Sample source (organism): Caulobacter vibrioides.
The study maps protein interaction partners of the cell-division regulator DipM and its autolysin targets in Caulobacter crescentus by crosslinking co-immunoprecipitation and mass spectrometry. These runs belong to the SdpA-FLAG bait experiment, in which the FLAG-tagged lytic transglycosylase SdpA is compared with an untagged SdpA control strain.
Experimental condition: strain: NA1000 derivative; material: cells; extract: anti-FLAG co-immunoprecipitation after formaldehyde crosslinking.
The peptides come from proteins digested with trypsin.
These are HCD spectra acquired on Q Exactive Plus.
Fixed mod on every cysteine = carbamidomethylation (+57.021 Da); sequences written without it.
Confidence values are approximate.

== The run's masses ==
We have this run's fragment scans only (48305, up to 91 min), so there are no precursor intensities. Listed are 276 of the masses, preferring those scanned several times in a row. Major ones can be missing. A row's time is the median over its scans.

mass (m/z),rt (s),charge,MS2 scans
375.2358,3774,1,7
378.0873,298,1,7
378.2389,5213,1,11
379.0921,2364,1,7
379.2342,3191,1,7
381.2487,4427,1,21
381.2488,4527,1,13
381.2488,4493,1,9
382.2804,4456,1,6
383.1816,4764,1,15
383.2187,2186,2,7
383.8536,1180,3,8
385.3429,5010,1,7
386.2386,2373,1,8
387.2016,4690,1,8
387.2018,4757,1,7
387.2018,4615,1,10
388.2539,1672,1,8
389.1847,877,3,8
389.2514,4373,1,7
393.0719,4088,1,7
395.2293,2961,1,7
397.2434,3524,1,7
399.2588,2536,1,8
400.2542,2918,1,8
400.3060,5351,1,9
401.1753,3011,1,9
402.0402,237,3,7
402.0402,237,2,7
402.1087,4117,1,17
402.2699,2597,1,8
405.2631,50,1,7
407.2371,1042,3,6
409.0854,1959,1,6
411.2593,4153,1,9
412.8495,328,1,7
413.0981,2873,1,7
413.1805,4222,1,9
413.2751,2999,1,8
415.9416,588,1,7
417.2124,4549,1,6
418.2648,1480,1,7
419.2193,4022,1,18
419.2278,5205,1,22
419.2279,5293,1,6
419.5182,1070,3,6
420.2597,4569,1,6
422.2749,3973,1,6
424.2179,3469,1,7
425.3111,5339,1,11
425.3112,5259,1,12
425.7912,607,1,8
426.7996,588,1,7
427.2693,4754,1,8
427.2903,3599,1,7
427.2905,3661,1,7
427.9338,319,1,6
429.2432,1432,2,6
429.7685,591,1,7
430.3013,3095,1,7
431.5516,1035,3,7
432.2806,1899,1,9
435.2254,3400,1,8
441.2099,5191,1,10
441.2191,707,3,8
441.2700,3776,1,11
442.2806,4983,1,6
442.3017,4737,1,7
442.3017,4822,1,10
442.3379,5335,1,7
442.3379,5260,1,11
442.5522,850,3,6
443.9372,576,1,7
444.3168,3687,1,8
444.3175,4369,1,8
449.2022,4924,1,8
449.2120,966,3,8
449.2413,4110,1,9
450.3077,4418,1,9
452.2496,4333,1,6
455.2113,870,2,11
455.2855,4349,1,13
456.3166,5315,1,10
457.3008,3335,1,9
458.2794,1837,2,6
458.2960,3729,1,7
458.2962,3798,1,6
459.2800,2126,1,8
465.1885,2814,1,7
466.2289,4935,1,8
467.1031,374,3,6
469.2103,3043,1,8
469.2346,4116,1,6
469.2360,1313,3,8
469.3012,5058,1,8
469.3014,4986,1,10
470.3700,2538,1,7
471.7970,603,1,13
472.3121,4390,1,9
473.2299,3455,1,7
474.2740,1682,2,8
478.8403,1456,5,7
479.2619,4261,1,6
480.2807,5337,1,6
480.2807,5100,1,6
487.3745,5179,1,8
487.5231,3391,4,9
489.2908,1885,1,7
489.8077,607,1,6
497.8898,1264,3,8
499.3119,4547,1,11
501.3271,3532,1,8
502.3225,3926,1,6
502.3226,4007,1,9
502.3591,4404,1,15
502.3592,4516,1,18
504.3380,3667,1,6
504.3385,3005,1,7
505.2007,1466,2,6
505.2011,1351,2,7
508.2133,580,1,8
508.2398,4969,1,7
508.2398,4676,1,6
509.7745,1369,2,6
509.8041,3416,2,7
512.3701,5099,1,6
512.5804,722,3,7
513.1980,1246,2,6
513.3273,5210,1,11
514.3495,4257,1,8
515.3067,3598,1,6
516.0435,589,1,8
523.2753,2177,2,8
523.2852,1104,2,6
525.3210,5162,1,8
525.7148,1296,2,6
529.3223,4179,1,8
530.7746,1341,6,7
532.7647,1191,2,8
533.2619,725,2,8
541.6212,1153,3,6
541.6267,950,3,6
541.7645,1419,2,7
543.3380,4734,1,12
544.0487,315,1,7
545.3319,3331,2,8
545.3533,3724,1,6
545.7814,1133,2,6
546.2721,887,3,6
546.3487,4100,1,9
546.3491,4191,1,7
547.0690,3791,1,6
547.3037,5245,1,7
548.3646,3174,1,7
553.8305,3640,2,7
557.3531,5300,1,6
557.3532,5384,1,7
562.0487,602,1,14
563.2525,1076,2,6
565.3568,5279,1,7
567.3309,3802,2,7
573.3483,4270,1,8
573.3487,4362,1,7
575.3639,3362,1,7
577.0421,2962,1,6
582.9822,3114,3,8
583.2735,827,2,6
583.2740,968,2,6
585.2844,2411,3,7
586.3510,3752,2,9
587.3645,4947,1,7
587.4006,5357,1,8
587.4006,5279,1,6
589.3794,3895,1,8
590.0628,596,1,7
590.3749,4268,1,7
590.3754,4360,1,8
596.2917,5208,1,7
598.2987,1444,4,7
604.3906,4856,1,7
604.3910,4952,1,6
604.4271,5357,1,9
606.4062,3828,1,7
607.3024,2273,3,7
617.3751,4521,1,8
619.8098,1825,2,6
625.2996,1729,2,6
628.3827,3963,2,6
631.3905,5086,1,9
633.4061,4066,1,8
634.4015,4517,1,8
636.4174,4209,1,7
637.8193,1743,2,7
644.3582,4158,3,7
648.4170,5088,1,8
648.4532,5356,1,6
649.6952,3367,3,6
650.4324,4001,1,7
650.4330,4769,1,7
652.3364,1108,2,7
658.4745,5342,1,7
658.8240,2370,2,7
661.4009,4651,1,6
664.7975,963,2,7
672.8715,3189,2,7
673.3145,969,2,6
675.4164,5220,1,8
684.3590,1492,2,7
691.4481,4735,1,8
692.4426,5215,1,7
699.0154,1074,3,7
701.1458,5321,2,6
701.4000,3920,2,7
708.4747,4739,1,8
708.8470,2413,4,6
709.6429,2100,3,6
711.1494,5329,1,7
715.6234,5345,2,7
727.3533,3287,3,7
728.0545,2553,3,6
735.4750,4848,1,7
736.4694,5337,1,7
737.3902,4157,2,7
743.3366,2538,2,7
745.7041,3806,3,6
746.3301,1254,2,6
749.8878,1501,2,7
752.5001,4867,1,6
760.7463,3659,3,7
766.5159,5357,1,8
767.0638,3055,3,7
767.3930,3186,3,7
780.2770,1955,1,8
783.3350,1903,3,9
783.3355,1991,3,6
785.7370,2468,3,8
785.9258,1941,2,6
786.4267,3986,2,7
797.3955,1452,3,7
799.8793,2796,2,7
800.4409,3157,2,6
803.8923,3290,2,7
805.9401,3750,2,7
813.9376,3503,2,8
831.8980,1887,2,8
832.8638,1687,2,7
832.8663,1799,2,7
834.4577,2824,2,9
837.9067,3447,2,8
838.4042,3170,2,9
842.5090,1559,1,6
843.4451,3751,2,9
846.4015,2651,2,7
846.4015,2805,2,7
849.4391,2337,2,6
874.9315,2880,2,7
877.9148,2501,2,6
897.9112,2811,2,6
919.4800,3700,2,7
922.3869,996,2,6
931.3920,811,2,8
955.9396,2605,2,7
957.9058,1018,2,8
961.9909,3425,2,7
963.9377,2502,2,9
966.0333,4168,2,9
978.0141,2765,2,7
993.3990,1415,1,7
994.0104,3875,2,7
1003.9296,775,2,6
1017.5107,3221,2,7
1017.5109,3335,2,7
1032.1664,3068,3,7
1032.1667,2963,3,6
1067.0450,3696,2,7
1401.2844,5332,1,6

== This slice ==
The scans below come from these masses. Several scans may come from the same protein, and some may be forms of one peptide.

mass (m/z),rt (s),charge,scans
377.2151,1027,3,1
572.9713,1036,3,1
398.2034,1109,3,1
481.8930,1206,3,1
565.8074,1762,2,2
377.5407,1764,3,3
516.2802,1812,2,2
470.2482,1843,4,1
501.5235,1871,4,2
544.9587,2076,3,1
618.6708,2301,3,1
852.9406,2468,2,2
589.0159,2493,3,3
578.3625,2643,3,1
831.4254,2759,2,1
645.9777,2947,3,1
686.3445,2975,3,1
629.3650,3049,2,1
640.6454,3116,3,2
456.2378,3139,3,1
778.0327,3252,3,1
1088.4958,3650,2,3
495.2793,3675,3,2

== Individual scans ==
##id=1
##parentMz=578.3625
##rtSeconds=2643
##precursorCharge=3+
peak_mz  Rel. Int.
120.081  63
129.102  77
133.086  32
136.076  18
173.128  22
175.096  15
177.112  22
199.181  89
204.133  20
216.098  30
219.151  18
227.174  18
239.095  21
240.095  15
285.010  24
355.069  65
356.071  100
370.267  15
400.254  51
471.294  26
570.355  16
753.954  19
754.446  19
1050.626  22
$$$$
ID: LLSQLKPNGVLVAPVGK
Confidence in the match: fairly confident
From: Protein-L-isoaspartate O-methyltransferase (pcm, B8GX51)
What each peak is: 129.102 y(1)-H2O, 199.181 a(2), 204.133 y(2), 227.174 b(2), 400.254 y(4), 471.294 y(5), 570.355 y(6), 753.954 y(15)^2, 1050.626 b(10)

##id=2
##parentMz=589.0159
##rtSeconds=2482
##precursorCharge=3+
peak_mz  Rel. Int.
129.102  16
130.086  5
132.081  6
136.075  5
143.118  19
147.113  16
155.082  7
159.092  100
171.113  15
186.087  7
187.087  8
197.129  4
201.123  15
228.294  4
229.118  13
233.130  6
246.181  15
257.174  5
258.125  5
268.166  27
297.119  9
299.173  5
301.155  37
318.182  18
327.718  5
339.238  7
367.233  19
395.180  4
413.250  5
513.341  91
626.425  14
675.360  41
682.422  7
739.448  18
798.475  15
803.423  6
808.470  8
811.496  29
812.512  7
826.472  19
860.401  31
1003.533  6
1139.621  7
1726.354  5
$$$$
ID: VALRELGSQGQIPGLVK
Confidence in the match: confident
From: Small ribosomal subunit protein uS14 (rpsN, Q9A8U0)
What each peak is: 129.102 y(1)-H2O, 130.086 y(1)-NH3, 143.118 a(2), 147.113 y(1), 171.113 b(2), 246.181 y(2), 257.174 y(5)^2, 268.166 internal-IPG, 299.173 internal-GQI, 367.233 internal-PGLV, 513.341 y(5), 626.425 y(6), 682.422 b(6), 739.448 b(7), 808.470 b(8)-H2O, 811.496 y(8), 826.472 b(8), 1139.621 b(11)

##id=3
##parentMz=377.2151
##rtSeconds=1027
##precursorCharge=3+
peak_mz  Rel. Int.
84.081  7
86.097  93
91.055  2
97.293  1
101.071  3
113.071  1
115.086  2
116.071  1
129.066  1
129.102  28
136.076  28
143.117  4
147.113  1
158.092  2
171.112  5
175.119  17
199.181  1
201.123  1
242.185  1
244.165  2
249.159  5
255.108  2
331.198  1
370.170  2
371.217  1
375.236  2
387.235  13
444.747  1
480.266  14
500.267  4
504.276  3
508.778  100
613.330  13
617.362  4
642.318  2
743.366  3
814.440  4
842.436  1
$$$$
ID: LGADRIETVR
Confidence in the match: confident
From: Two-component response regulator (CCNA_02854, A0A0H3CBM5)
What each peak is: 86.097 immonium L/I, 101.071 internal-GA-CO, 129.066 internal-GA, 143.117 a(2), 158.092 y(1)-NH3, 171.112 b(2), 175.119 y(1), 201.123 internal-TV, 375.236 y(3), 387.235 y(6)^2, 444.747 y(7)^2, 480.266 y(8)^2, 500.267 y(9)-NH3^2, 504.276 y(4), 508.778 y(9)^2, 617.362 y(5)

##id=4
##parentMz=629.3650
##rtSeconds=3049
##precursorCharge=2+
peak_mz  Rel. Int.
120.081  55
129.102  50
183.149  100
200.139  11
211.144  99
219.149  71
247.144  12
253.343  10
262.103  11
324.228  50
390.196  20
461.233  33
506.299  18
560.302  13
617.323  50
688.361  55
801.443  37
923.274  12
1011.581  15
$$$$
ID: FVPLLAGVAKDQ
Confidence in the match: confident
From: Protein-L-isoaspartate O-methyltransferase (pcm, B8GX51)
What each peak is: 120.081 immonium F, 183.149 internal-PL-CO, 200.139 internal-AK, 211.144 internal-PL, 219.149 a(2), 247.144 b(2), 262.103 y(2), 324.228 internal-PLL, 390.196 y(3), 461.233 y(4), 506.299 y(10)^2, 560.302 y(5), 617.323 y(6), 688.361 y(7), 801.443 y(8), 1011.581 y(10)

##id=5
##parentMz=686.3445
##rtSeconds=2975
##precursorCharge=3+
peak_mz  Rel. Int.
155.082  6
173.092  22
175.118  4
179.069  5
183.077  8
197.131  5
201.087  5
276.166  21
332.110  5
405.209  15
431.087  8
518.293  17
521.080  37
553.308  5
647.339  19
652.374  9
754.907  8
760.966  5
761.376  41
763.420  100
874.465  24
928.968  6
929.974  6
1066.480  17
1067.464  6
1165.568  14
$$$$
ID: EATDDPRLEGVLNEIETR
Confidence in the match: confident
From: Flagellar assembly protein FliX (fliX, O32348)
What each peak is: 173.092 a(2), 175.118 y(1), 183.077 b(2)-H2O, 201.087 b(2), 276.166 y(2), 332.110 internal-TDD, 405.209 y(3), 518.293 y(4), 553.308 internal-PRLEG, 647.339 y(5), 652.374 internal-PRLEGV, 754.907 y(13)-NH3^2, 761.376 y(6), 763.420 y(13)^2, 874.465 y(7), 928.968 y(16)^2, 1066.480 b(10)-H2O, 1067.464 b(10)-NH3

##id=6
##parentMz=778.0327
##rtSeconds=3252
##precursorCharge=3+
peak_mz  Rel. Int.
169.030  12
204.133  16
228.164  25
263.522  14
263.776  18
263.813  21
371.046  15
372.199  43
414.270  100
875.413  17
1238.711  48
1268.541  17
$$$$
ID: RSQPYENYNDFEFDIPLGK
Confidence in the match: tentative
From: NADH-quinone oxidoreductase subunit D (nuoD, Q9A6X4), if the peptide is right
What each peak is: 204.133 y(2), 372.199 b(3), 414.270 y(4), 875.413 b(7)

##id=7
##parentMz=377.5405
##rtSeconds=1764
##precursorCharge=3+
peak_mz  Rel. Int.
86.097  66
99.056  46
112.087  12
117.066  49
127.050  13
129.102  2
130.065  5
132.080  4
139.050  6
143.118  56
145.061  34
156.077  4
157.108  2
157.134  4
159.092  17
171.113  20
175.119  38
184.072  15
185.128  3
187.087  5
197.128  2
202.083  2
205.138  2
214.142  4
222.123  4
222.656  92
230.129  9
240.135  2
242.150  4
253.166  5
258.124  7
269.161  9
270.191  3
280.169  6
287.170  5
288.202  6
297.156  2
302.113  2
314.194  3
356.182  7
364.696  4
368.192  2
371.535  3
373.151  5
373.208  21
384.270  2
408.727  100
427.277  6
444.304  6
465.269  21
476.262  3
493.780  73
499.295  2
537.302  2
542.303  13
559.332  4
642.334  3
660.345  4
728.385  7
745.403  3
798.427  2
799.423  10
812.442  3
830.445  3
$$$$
ID: GSGIAWDLRR
Confidence in the match: confident
From: NADH-quinone oxidoreductase subunit D (nuoD, Q9A6X4)
What each peak is: 86.097 immonium L/I, 112.087 immonium R-NH3, 117.066 a(2), 127.050 b(2)-H2O, 143.118 internal-GI-CO, 145.061 b(2), 157.108 y(1)-H2O, 157.134 internal-IA-CO, 159.092 immonium W, 171.113 internal-GI, 175.119 y(1), 184.072 b(3)-H2O, 185.128 internal-IA, 202.083 b(3), 214.142 y(3)-NH3^2, 222.656 y(3)^2, 230.129 internal-AW-CO, 242.150 internal-GIA, 258.124 internal-AW, 270.191 internal-LR, 280.169 y(4)^2, 297.156 b(4)-H2O, 302.113 internal-WD, 314.194 y(2)-NH3, 364.696 y(5)-NH3^2, 368.192 b(5)-H2O, 371.535 precursor-H2O^3, 373.151 internal-AWD, 373.208 y(5)^2, 408.727 y(6)^2, 427.277 y(3)-NH3, 444.304 y(3), 465.269 y(7)^2, 493.780 y(8)^2, 542.303 y(4)-NH3, 559.332 y(4), 728.385 y(5)-NH3, 745.403 y(5), 799.423 y(6)-NH3

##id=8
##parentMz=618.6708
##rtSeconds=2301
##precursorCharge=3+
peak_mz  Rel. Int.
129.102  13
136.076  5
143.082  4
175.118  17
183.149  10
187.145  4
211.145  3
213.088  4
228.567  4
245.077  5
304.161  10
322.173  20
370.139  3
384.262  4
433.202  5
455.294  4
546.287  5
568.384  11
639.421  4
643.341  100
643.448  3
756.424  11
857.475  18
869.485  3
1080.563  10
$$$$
ID: AALKAIANDETLPLEER
Confidence in the match: confident
From: Small ribosomal subunit protein uS14 (rpsN, Q9A8U0)
What each peak is: 143.082 b(2), 175.118 y(1), 183.149 internal-LP-CO, 211.145 internal-LP, 245.077 internal-DE, 304.161 y(2), 322.173 y(5)^2, 384.262 b(4), 433.202 y(3), 455.294 b(5), 546.287 y(4), 568.384 b(6), 639.421 b(7), 643.341 y(5), 756.424 y(6), 857.475 y(7), 1080.563 b(11)-H2O

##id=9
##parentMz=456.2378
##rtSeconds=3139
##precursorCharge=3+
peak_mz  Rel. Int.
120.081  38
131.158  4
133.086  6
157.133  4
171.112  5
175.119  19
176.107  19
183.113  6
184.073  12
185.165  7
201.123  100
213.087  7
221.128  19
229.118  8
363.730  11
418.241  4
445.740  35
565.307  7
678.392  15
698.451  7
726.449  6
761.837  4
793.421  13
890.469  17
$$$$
ID: DLFTPDLFKDR
Confidence in the match: confident
From: Protein-L-isoaspartate O-methyltransferase (pcm, B8GX51)
What each peak is: 120.081 immonium F, 175.119 y(1), 201.123 a(2), 213.087 internal-PD, 229.118 b(2), 418.241 y(3), 445.740 y(7)^2, 565.307 y(4), 678.392 y(5), 793.421 y(6), 890.469 y(7)

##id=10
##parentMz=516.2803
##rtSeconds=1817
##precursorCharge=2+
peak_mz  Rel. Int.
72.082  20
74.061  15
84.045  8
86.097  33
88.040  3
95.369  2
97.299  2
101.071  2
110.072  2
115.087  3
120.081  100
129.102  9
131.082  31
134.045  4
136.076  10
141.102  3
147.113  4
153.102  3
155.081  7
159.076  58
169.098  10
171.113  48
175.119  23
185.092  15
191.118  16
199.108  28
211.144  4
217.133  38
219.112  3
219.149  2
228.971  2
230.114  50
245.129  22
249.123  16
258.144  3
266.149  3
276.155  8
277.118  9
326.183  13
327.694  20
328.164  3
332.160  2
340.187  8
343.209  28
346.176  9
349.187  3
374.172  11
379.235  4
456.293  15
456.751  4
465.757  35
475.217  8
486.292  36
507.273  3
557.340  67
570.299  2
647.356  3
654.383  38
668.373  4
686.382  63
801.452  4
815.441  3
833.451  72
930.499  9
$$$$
ID: TPFETLPAR
Confidence in the match: confident
From: Sulfite reductase, beta subunit (cysI, A0A0H3C5T3)
What each peak is: 74.061 a(1), 84.045 immonium E-H2O, 86.097 immonium L/I, 120.081 immonium F, 141.102 internal-PA-CO, 169.098 internal-PA, 171.113 a(2), 175.119 y(1), 199.108 b(2), 211.144 internal-LP, 217.133 internal-PF-CO, 245.129 internal-PF, 249.123 internal-FE-CO, 277.118 internal-FE, 326.183 y(3)-NH3, 328.164 b(3)-H2O, 343.209 y(3), 346.176 b(3), 374.172 internal-PFE, 456.293 y(4), 456.751 y(8)-H2O^2, 465.757 y(8)^2, 475.217 b(4), 507.273 precursor-H2O^2, 557.340 y(5), 668.373 y(6)-H2O, 686.382 y(6), 815.441 y(7)-H2O, 833.451 y(7), 930.499 y(8)

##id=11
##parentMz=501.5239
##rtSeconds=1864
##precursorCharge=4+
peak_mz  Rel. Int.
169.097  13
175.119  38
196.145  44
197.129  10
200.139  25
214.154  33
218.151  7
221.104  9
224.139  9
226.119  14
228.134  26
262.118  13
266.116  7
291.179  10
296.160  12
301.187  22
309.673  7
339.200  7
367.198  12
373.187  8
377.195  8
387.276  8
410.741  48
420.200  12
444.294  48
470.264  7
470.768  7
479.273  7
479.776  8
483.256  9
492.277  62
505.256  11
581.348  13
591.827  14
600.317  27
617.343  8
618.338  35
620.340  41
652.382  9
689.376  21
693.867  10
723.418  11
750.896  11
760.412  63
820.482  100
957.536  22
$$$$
ID: KFNINFGPQHPAAHGVLR
Confidence in the match: confident
From: NADH-quinone oxidoreductase subunit D (nuoD, Q9A6X4)
What each peak is: 169.097 internal-PA, 175.119 y(1), 200.139 internal-NI-CO, 226.119 internal-PQ, 228.134 internal-NI, 262.118 internal-FN, 291.179 y(5)^2, 373.187 b(3)-NH3, 377.195 internal-HPAA, 387.276 y(3), 410.741 y(8)^2, 420.200 internal-GPQH, 444.294 y(4), 470.768 y(9)-NH3^2, 479.273 y(9)^2, 479.776 y(9)^2+i, 581.348 y(5), 591.827 y(11)^2, 600.317 b(5)-NH3, 617.343 b(5), 620.340 y(12)^2, 652.382 y(6), 693.867 y(13)^2, 723.418 y(7), 750.896 y(14)^2, 820.482 y(8), 957.536 y(9)

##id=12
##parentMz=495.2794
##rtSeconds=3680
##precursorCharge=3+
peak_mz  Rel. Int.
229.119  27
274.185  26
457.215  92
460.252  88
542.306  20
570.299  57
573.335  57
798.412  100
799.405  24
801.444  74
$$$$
ID: RADNILDILGEVR
Confidence in the match: confident
From: Flagellar assembly protein FliX (fliX, O32348)
What each peak is: 229.119 internal-LD, 274.185 y(2), 457.215 b(4), 460.252 y(4), 542.306 a(5), 570.299 b(5), 573.335 y(5), 798.412 b(7), 801.444 y(7)

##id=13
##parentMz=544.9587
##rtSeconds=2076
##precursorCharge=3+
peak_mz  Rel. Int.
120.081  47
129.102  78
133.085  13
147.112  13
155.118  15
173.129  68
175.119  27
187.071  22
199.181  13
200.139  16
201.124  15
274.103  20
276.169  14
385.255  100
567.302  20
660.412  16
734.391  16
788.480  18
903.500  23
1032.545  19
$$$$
ID: LSGELTEDQFKPLR
Confidence in the match: confident
From: Sulfite reductase, beta subunit (cysI, A0A0H3C5T3)
What each peak is: 120.081 immonium F, 173.129 a(2), 175.119 y(1), 187.071 internal-GE, 201.124 b(2), 274.103 internal-SGE, 276.169 internal-FK, 385.255 y(3), 567.302 y(9)^2, 660.412 y(5), 788.480 y(6), 903.500 y(7), 1032.545 y(8)

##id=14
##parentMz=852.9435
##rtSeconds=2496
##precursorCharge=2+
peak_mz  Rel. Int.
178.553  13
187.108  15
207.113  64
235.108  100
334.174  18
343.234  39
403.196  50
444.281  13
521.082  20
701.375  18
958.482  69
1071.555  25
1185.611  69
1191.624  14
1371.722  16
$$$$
ID: SFVSVNIEQGAETPVK
Confidence in the match: confident
From: TetR family transcriptional regulator (CCNA_00769, A0A0H3C4K4)
What each peak is: 187.108 internal-VS, 207.113 a(2), 235.108 b(2), 334.174 b(3), 343.234 y(3), 403.196 b(4)-H2O, 444.281 y(4), 958.482 y(9), 1185.611 y(11), 1371.722 y(13)

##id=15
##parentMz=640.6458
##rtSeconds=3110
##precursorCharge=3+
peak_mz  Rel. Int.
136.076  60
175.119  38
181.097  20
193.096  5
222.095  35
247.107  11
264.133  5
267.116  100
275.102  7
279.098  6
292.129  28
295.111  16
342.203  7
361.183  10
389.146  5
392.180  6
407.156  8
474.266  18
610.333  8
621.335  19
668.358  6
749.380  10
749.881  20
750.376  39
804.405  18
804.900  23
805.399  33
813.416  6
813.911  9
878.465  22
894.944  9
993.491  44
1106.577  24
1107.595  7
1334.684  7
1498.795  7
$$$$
ID: MYQYDLIDKEFLADR
Confidence in the match: confident
From: Sulfite reductase, beta subunit (cysI, A0A0H3C5T3)
What each peak is: 136.076 immonium Y, 175.119 y(1), 181.097 y(3)^2, 264.133 internal-YQ-CO, 267.116 a(2), 279.098 internal-YD, 292.129 internal-YQ, 295.111 b(2), 342.203 internal-DLI, 361.183 y(3), 392.180 internal-YDL, 407.156 internal-QYD, 474.266 y(4), 610.333 y(10)^2, 621.335 y(5), 749.380 y(12)^2, 750.376 y(6), 804.405 y(13)-H2O^2, 804.900 y(13)-NH3^2, 805.399 y(13)-NH3^2+i, 813.416 y(13)^2, 813.911 y(13)^2+i, 878.465 y(7), 894.944 y(14)^2, 993.491 y(8), 1106.577 y(9), 1334.684 y(11)

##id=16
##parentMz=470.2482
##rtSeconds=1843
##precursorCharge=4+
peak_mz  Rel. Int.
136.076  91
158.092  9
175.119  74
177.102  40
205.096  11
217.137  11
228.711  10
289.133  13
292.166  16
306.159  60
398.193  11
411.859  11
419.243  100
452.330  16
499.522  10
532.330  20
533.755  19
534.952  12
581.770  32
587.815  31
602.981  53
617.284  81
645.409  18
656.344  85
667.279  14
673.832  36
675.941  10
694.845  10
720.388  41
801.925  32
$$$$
ID: AGFYKHEREDLLLMR
Confidence in the match: confident
From: Arginine biosynthesis bifunctional protein ArgJ (argJ, Q9A3Y4)
What each peak is: 136.076 immonium Y, 158.092 y(1)-NH3, 175.119 y(1), 177.102 internal-GF-CO, 205.096 internal-GF, 289.133 y(2)-NH3, 292.166 internal-YK, 306.159 y(2), 411.859 b(10)^3, 419.243 y(3), 532.330 y(4), 534.952 y(12)^3, 587.815 y(9)^2, 602.981 y(14)^3, 617.284 b(10)^2, 645.409 y(5), 656.344 y(10)^2, 673.832 b(11)^2, 720.388 y(11)^2, 801.925 y(12)^2

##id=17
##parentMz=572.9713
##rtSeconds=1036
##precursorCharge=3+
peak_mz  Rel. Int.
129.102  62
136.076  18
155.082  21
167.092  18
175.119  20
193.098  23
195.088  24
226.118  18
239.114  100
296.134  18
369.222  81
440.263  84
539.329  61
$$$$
ID: THGPVLSEDNKVAPPR
Confidence in the match: fairly confident
From: NADH-quinone oxidoreductase subunit D (nuoD, Q9A6X4)
What each peak is: 155.082 internal-GP, 167.092 internal-HG-CO, 175.119 y(1), 195.088 internal-HG, 239.114 b(2), 296.134 b(3), 369.222 y(3), 440.263 y(4), 539.329 y(5)

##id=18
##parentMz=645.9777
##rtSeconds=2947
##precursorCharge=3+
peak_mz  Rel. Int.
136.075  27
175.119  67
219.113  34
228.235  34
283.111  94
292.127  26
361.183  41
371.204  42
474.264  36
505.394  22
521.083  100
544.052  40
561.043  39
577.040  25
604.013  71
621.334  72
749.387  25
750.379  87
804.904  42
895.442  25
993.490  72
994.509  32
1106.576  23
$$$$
Compared with scan 15, the neutral mass is about 16.00 Da heavier. The peaks in common include that scan's y(1), y(3), y(4), y(5), y(6), y(8), y(9) and y(12)^2.
ID: M[Oxidation]YQYDLIDKEFLADR
Confidence in the match: confident
From: Sulfite reductase, beta subunit (cysI, A0A0H3C5T3)
What each peak is: 136.075 immonium Y, 175.119 y(1), 283.111 a(2), 292.127 internal-YQ, 361.183 y(3), 474.264 y(4), 621.334 y(5), 749.387 y(12)^2, 750.379 y(6), 804.904 y(13)-NH3^2, 993.490 y(8), 1106.576 y(9)

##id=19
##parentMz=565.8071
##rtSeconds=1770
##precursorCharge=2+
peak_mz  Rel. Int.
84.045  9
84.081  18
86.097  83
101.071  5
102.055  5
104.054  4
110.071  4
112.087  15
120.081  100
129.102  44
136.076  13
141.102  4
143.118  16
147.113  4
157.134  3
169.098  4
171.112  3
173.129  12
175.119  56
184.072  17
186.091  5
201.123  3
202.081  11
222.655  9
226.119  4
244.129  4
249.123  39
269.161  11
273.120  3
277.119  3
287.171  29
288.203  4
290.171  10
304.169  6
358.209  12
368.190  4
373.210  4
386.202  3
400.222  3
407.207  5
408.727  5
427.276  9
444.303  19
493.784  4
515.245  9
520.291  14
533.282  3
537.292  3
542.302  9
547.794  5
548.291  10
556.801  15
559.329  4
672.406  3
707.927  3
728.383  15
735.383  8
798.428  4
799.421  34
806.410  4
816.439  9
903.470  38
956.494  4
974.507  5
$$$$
Same neutral mass as scan 7, in a different charge state and at about the same time. Recurring here: scan 7's b(3), y(1), y(3), y(4), y(5)^2, y(6)^2 and y(8)^2.
ID: GSGIAWDLRR
Confidence in the match: confident
From: NADH-quinone oxidoreductase subunit D (nuoD, Q9A6X4)
What each peak is: 86.097 immonium L/I, 112.087 immonium R-NH3, 175.119 y(1), 184.072 b(3)-H2O, 202.081 b(3), 358.209 a(5), 368.190 b(5)-H2O, 373.210 y(5)^2, 386.202 b(5), 408.727 y(6)^2, 427.276 y(3)-NH3, 444.303 y(3), 493.784 y(8)^2, 537.292 y(9)^2, 542.302 y(4)-NH3, 556.801 precursor-H2O^2, 559.329 y(4), 728.383 y(5)-NH3, 798.428 y(6)-H2O, 799.421 y(6)-NH3, 816.439 y(6), 956.494 b(9)

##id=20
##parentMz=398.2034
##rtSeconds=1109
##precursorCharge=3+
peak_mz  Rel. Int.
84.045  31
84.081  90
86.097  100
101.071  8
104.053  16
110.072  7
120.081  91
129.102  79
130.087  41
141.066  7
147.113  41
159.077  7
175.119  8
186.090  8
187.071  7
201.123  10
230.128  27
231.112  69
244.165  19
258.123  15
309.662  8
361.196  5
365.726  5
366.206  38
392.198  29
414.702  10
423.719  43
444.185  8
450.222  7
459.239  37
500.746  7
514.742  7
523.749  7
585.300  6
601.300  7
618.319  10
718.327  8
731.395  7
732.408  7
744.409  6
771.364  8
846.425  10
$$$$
ID: QFADLDRAEK
Confidence in the match: confident
From: Sulfite reductase, beta subunit (cysI, A0A0H3C5T3)
What each peak is: 84.045 immonium E-H2O, 84.081 immonium K-NH3, 86.097 immonium L/I, 101.071 a(1), 120.081 immonium F, 129.102 y(1)-H2O, 130.087 y(1)-NH3, 147.113 y(1), 159.077 internal-AD-CO, 187.071 internal-AD, 258.123 b(2)-H2O, 309.662 y(5)^2, 366.206 y(6)^2, 392.198 precursor-H2O^3, 414.702 b(7)-H2O^2, 423.719 y(7)^2, 444.185 b(4)-H2O, 450.222 b(8)-H2O^2, 459.239 y(8)^2, 514.742 b(9)-H2O^2, 523.749 b(9)^2, 601.300 y(5)-NH3, 618.319 y(5), 731.395 y(6)

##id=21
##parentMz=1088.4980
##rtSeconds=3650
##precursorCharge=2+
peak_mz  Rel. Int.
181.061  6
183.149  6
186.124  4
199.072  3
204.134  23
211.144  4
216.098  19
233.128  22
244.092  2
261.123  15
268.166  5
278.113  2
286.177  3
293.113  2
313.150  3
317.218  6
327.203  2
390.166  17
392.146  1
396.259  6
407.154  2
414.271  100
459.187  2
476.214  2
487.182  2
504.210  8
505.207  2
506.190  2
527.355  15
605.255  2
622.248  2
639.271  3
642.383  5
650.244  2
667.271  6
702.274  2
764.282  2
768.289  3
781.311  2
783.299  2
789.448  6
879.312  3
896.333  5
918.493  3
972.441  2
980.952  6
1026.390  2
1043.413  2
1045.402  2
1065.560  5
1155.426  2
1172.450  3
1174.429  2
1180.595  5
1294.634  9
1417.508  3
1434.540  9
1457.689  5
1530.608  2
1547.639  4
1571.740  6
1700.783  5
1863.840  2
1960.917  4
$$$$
ID: SQPYENYNDFEFDIPLGK
Confidence in the match: confident
From: NADH-quinone oxidoreductase subunit D (nuoD, Q9A6X4)
What each peak is: 183.149 internal-IP-CO, 186.124 y(2)-H2O, 199.072 b(2)-NH3, 204.134 y(2), 211.144 internal-IP, 216.098 b(2), 233.128 internal-PY-CO, 244.092 internal-EN, 261.123 internal-PY, 268.166 internal-PLG, 278.113 internal-NY, 293.113 internal-YE, 313.150 b(3), 317.218 y(3), 390.166 internal-PYE, 392.146 internal-DFE, 396.259 y(4)-H2O, 407.154 internal-YEN, 414.271 y(4), 459.187 b(4)-NH3, 476.214 b(4), 504.210 internal-PYEN, 506.190 internal-NDFE, 527.355 y(5), 605.255 b(5), 642.383 y(6), 667.271 internal-PYENY, 702.274 b(6)-NH3, 781.311 internal-PYENYN, 789.448 y(7), 918.493 y(8), 972.441 y(16)-NH3^2, 980.952 y(16)^2, 1065.560 y(9), 1180.595 y(10), 1294.634 y(11), 1457.689 y(12), 1571.740 y(13), 1700.783 y(14), 1863.840 y(15)

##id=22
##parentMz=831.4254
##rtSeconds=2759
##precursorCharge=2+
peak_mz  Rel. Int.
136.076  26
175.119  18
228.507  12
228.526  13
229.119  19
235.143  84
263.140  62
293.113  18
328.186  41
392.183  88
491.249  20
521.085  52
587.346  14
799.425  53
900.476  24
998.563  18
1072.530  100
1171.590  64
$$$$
ID: VYEVVGDTPDLDIAR
Confidence in the match: confident
From: Beta/gamma crystallin family protein (CCNA_01076, A0A0H3C6F3)
What each peak is: 136.076 immonium Y, 175.119 y(1), 229.119 internal-EV, 235.143 a(2), 263.140 b(2), 293.113 internal-YE, 328.186 internal-EVV, 392.183 b(3), 491.249 b(4), 587.346 y(5), 799.425 y(7), 900.476 y(8), 1072.530 y(10), 1171.590 y(11)

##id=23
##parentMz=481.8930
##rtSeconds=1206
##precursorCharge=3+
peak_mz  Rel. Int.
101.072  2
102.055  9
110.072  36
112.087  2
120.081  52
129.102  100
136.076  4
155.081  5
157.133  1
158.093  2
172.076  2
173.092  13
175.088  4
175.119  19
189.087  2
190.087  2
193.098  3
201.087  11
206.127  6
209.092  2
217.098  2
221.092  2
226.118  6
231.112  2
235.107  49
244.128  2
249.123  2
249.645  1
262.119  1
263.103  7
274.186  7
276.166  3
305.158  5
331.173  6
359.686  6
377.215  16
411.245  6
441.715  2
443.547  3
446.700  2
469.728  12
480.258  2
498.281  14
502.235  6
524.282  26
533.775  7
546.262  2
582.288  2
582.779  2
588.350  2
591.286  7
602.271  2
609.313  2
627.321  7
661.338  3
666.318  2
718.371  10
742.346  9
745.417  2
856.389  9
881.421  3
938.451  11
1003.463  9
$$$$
ID: DFDKGYGHFTTR
Confidence in the match: confident
From: Sulfite reductase, beta subunit (cysI, A0A0H3C5T3)
What each peak is: 110.072 immonium H, 112.087 immonium R-NH3, 120.081 immonium F, 136.076 immonium Y, 158.093 y(1)-NH3, 175.119 y(1), 193.098 internal-GY-CO, 221.092 internal-GY, 231.112 internal-FT-H2O, 235.107 a(2), 244.128 internal-DK, 249.123 internal-FT, 263.103 b(2), 276.166 y(2), 331.173 y(5)^2, 359.686 y(6)^2, 377.215 y(3), 443.547 y(11)^3, 469.728 y(8)^2, 524.282 y(4), 533.775 y(9)^2, 582.288 y(10)-H2O^2, 582.779 y(10)-NH3^2, 591.286 y(10)^2, 661.338 y(5), 718.371 y(6), 881.421 y(7), 938.451 y(8)

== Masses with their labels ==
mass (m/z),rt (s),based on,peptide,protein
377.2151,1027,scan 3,LGADRIETVR,Two-component response regulator (A0A0H3CBM5)
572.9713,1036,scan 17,THGPVLSEDNKVAPPR,nuoD
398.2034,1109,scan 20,QFADLDRAEK,cysI
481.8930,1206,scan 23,DFDKGYGHFTTR,cysI
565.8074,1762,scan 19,GSGIAWDLRR,nuoD
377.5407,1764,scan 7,GSGIAWDLRR,nuoD
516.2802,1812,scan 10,TPFETLPAR,cysI
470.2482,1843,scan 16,AGFYKHEREDLLLMR,argJ
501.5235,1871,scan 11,KFNINFGPQHPAAHGVLR,nuoD
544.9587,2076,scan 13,LSGELTEDQFKPLR,cysI
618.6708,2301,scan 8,AALKAIANDETLPLEER,rpsN
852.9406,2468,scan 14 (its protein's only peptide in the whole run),SFVSVNIEQGAETPVK,TetR family transcriptional regulator (A0A0H3C4K4) (rests on one peptide)
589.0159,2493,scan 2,VALRELGSQGQIPGLVK,rpsN
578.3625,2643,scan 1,LLSQLKPNGVLVAPVGK,pcm
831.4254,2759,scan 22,VYEVVGDTPDLDIAR,Beta/gamma crystallin family protein (A0A0H3C6F3)
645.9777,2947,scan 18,M[Oxidation]YQYDLIDKEFLADR,cysI
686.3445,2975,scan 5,EATDDPRLEGVLNEIETR,fliX
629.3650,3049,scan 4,FVPLLAGVAKDQ,pcm
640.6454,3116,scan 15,MYQYDLIDKEFLADR,cysI
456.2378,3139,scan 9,DLFTPDLFKDR,pcm
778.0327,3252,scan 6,RSQPYENYNDFEFDIPLGK (uncertain),"nuoD, if the peptide is right"
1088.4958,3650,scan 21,SQPYENYNDFEFDIPLGK,nuoD
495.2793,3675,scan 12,RADNILDILGEVR,fliX

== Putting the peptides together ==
- Scans 1, 4 and 9: 3 peptides of Protein-L-isoaspartate O-methyltransferase (pcm, B8GX51). These scans cover residues 43-53, 168-184 and 211-222 of its 222 residues.
- Scans 2 and 8: 2 peptides of Small ribosomal subunit protein uS14 (rpsN, Q9A8U0). These scans cover residues 25-41 and 82-98 of its 101 residues.
- Scans 5 and 12: 2 peptides of Flagellar assembly protein FliX (fliX, O32348). These scans cover residues 77-89 and 114-131 of its 144 residues.
- Scans 7, 11, 17, 19 and 21: 4 peptides of NADH-quinone oxidoreductase subunit D (nuoD, Q9A6X4). These scans cover residues 12-29, 228-255 and 287-302 of its 398 residues. Scan 6 may belong here too.
- Scans 10, 13, 15, 18, 20 and 23: 5 peptides of Sulfite reductase, beta subunit (cysI, A0A0H3C5T3). These scans cover residues 1-15, 27-40, 77-88, 296-304 and 438-447 of its 552 residues.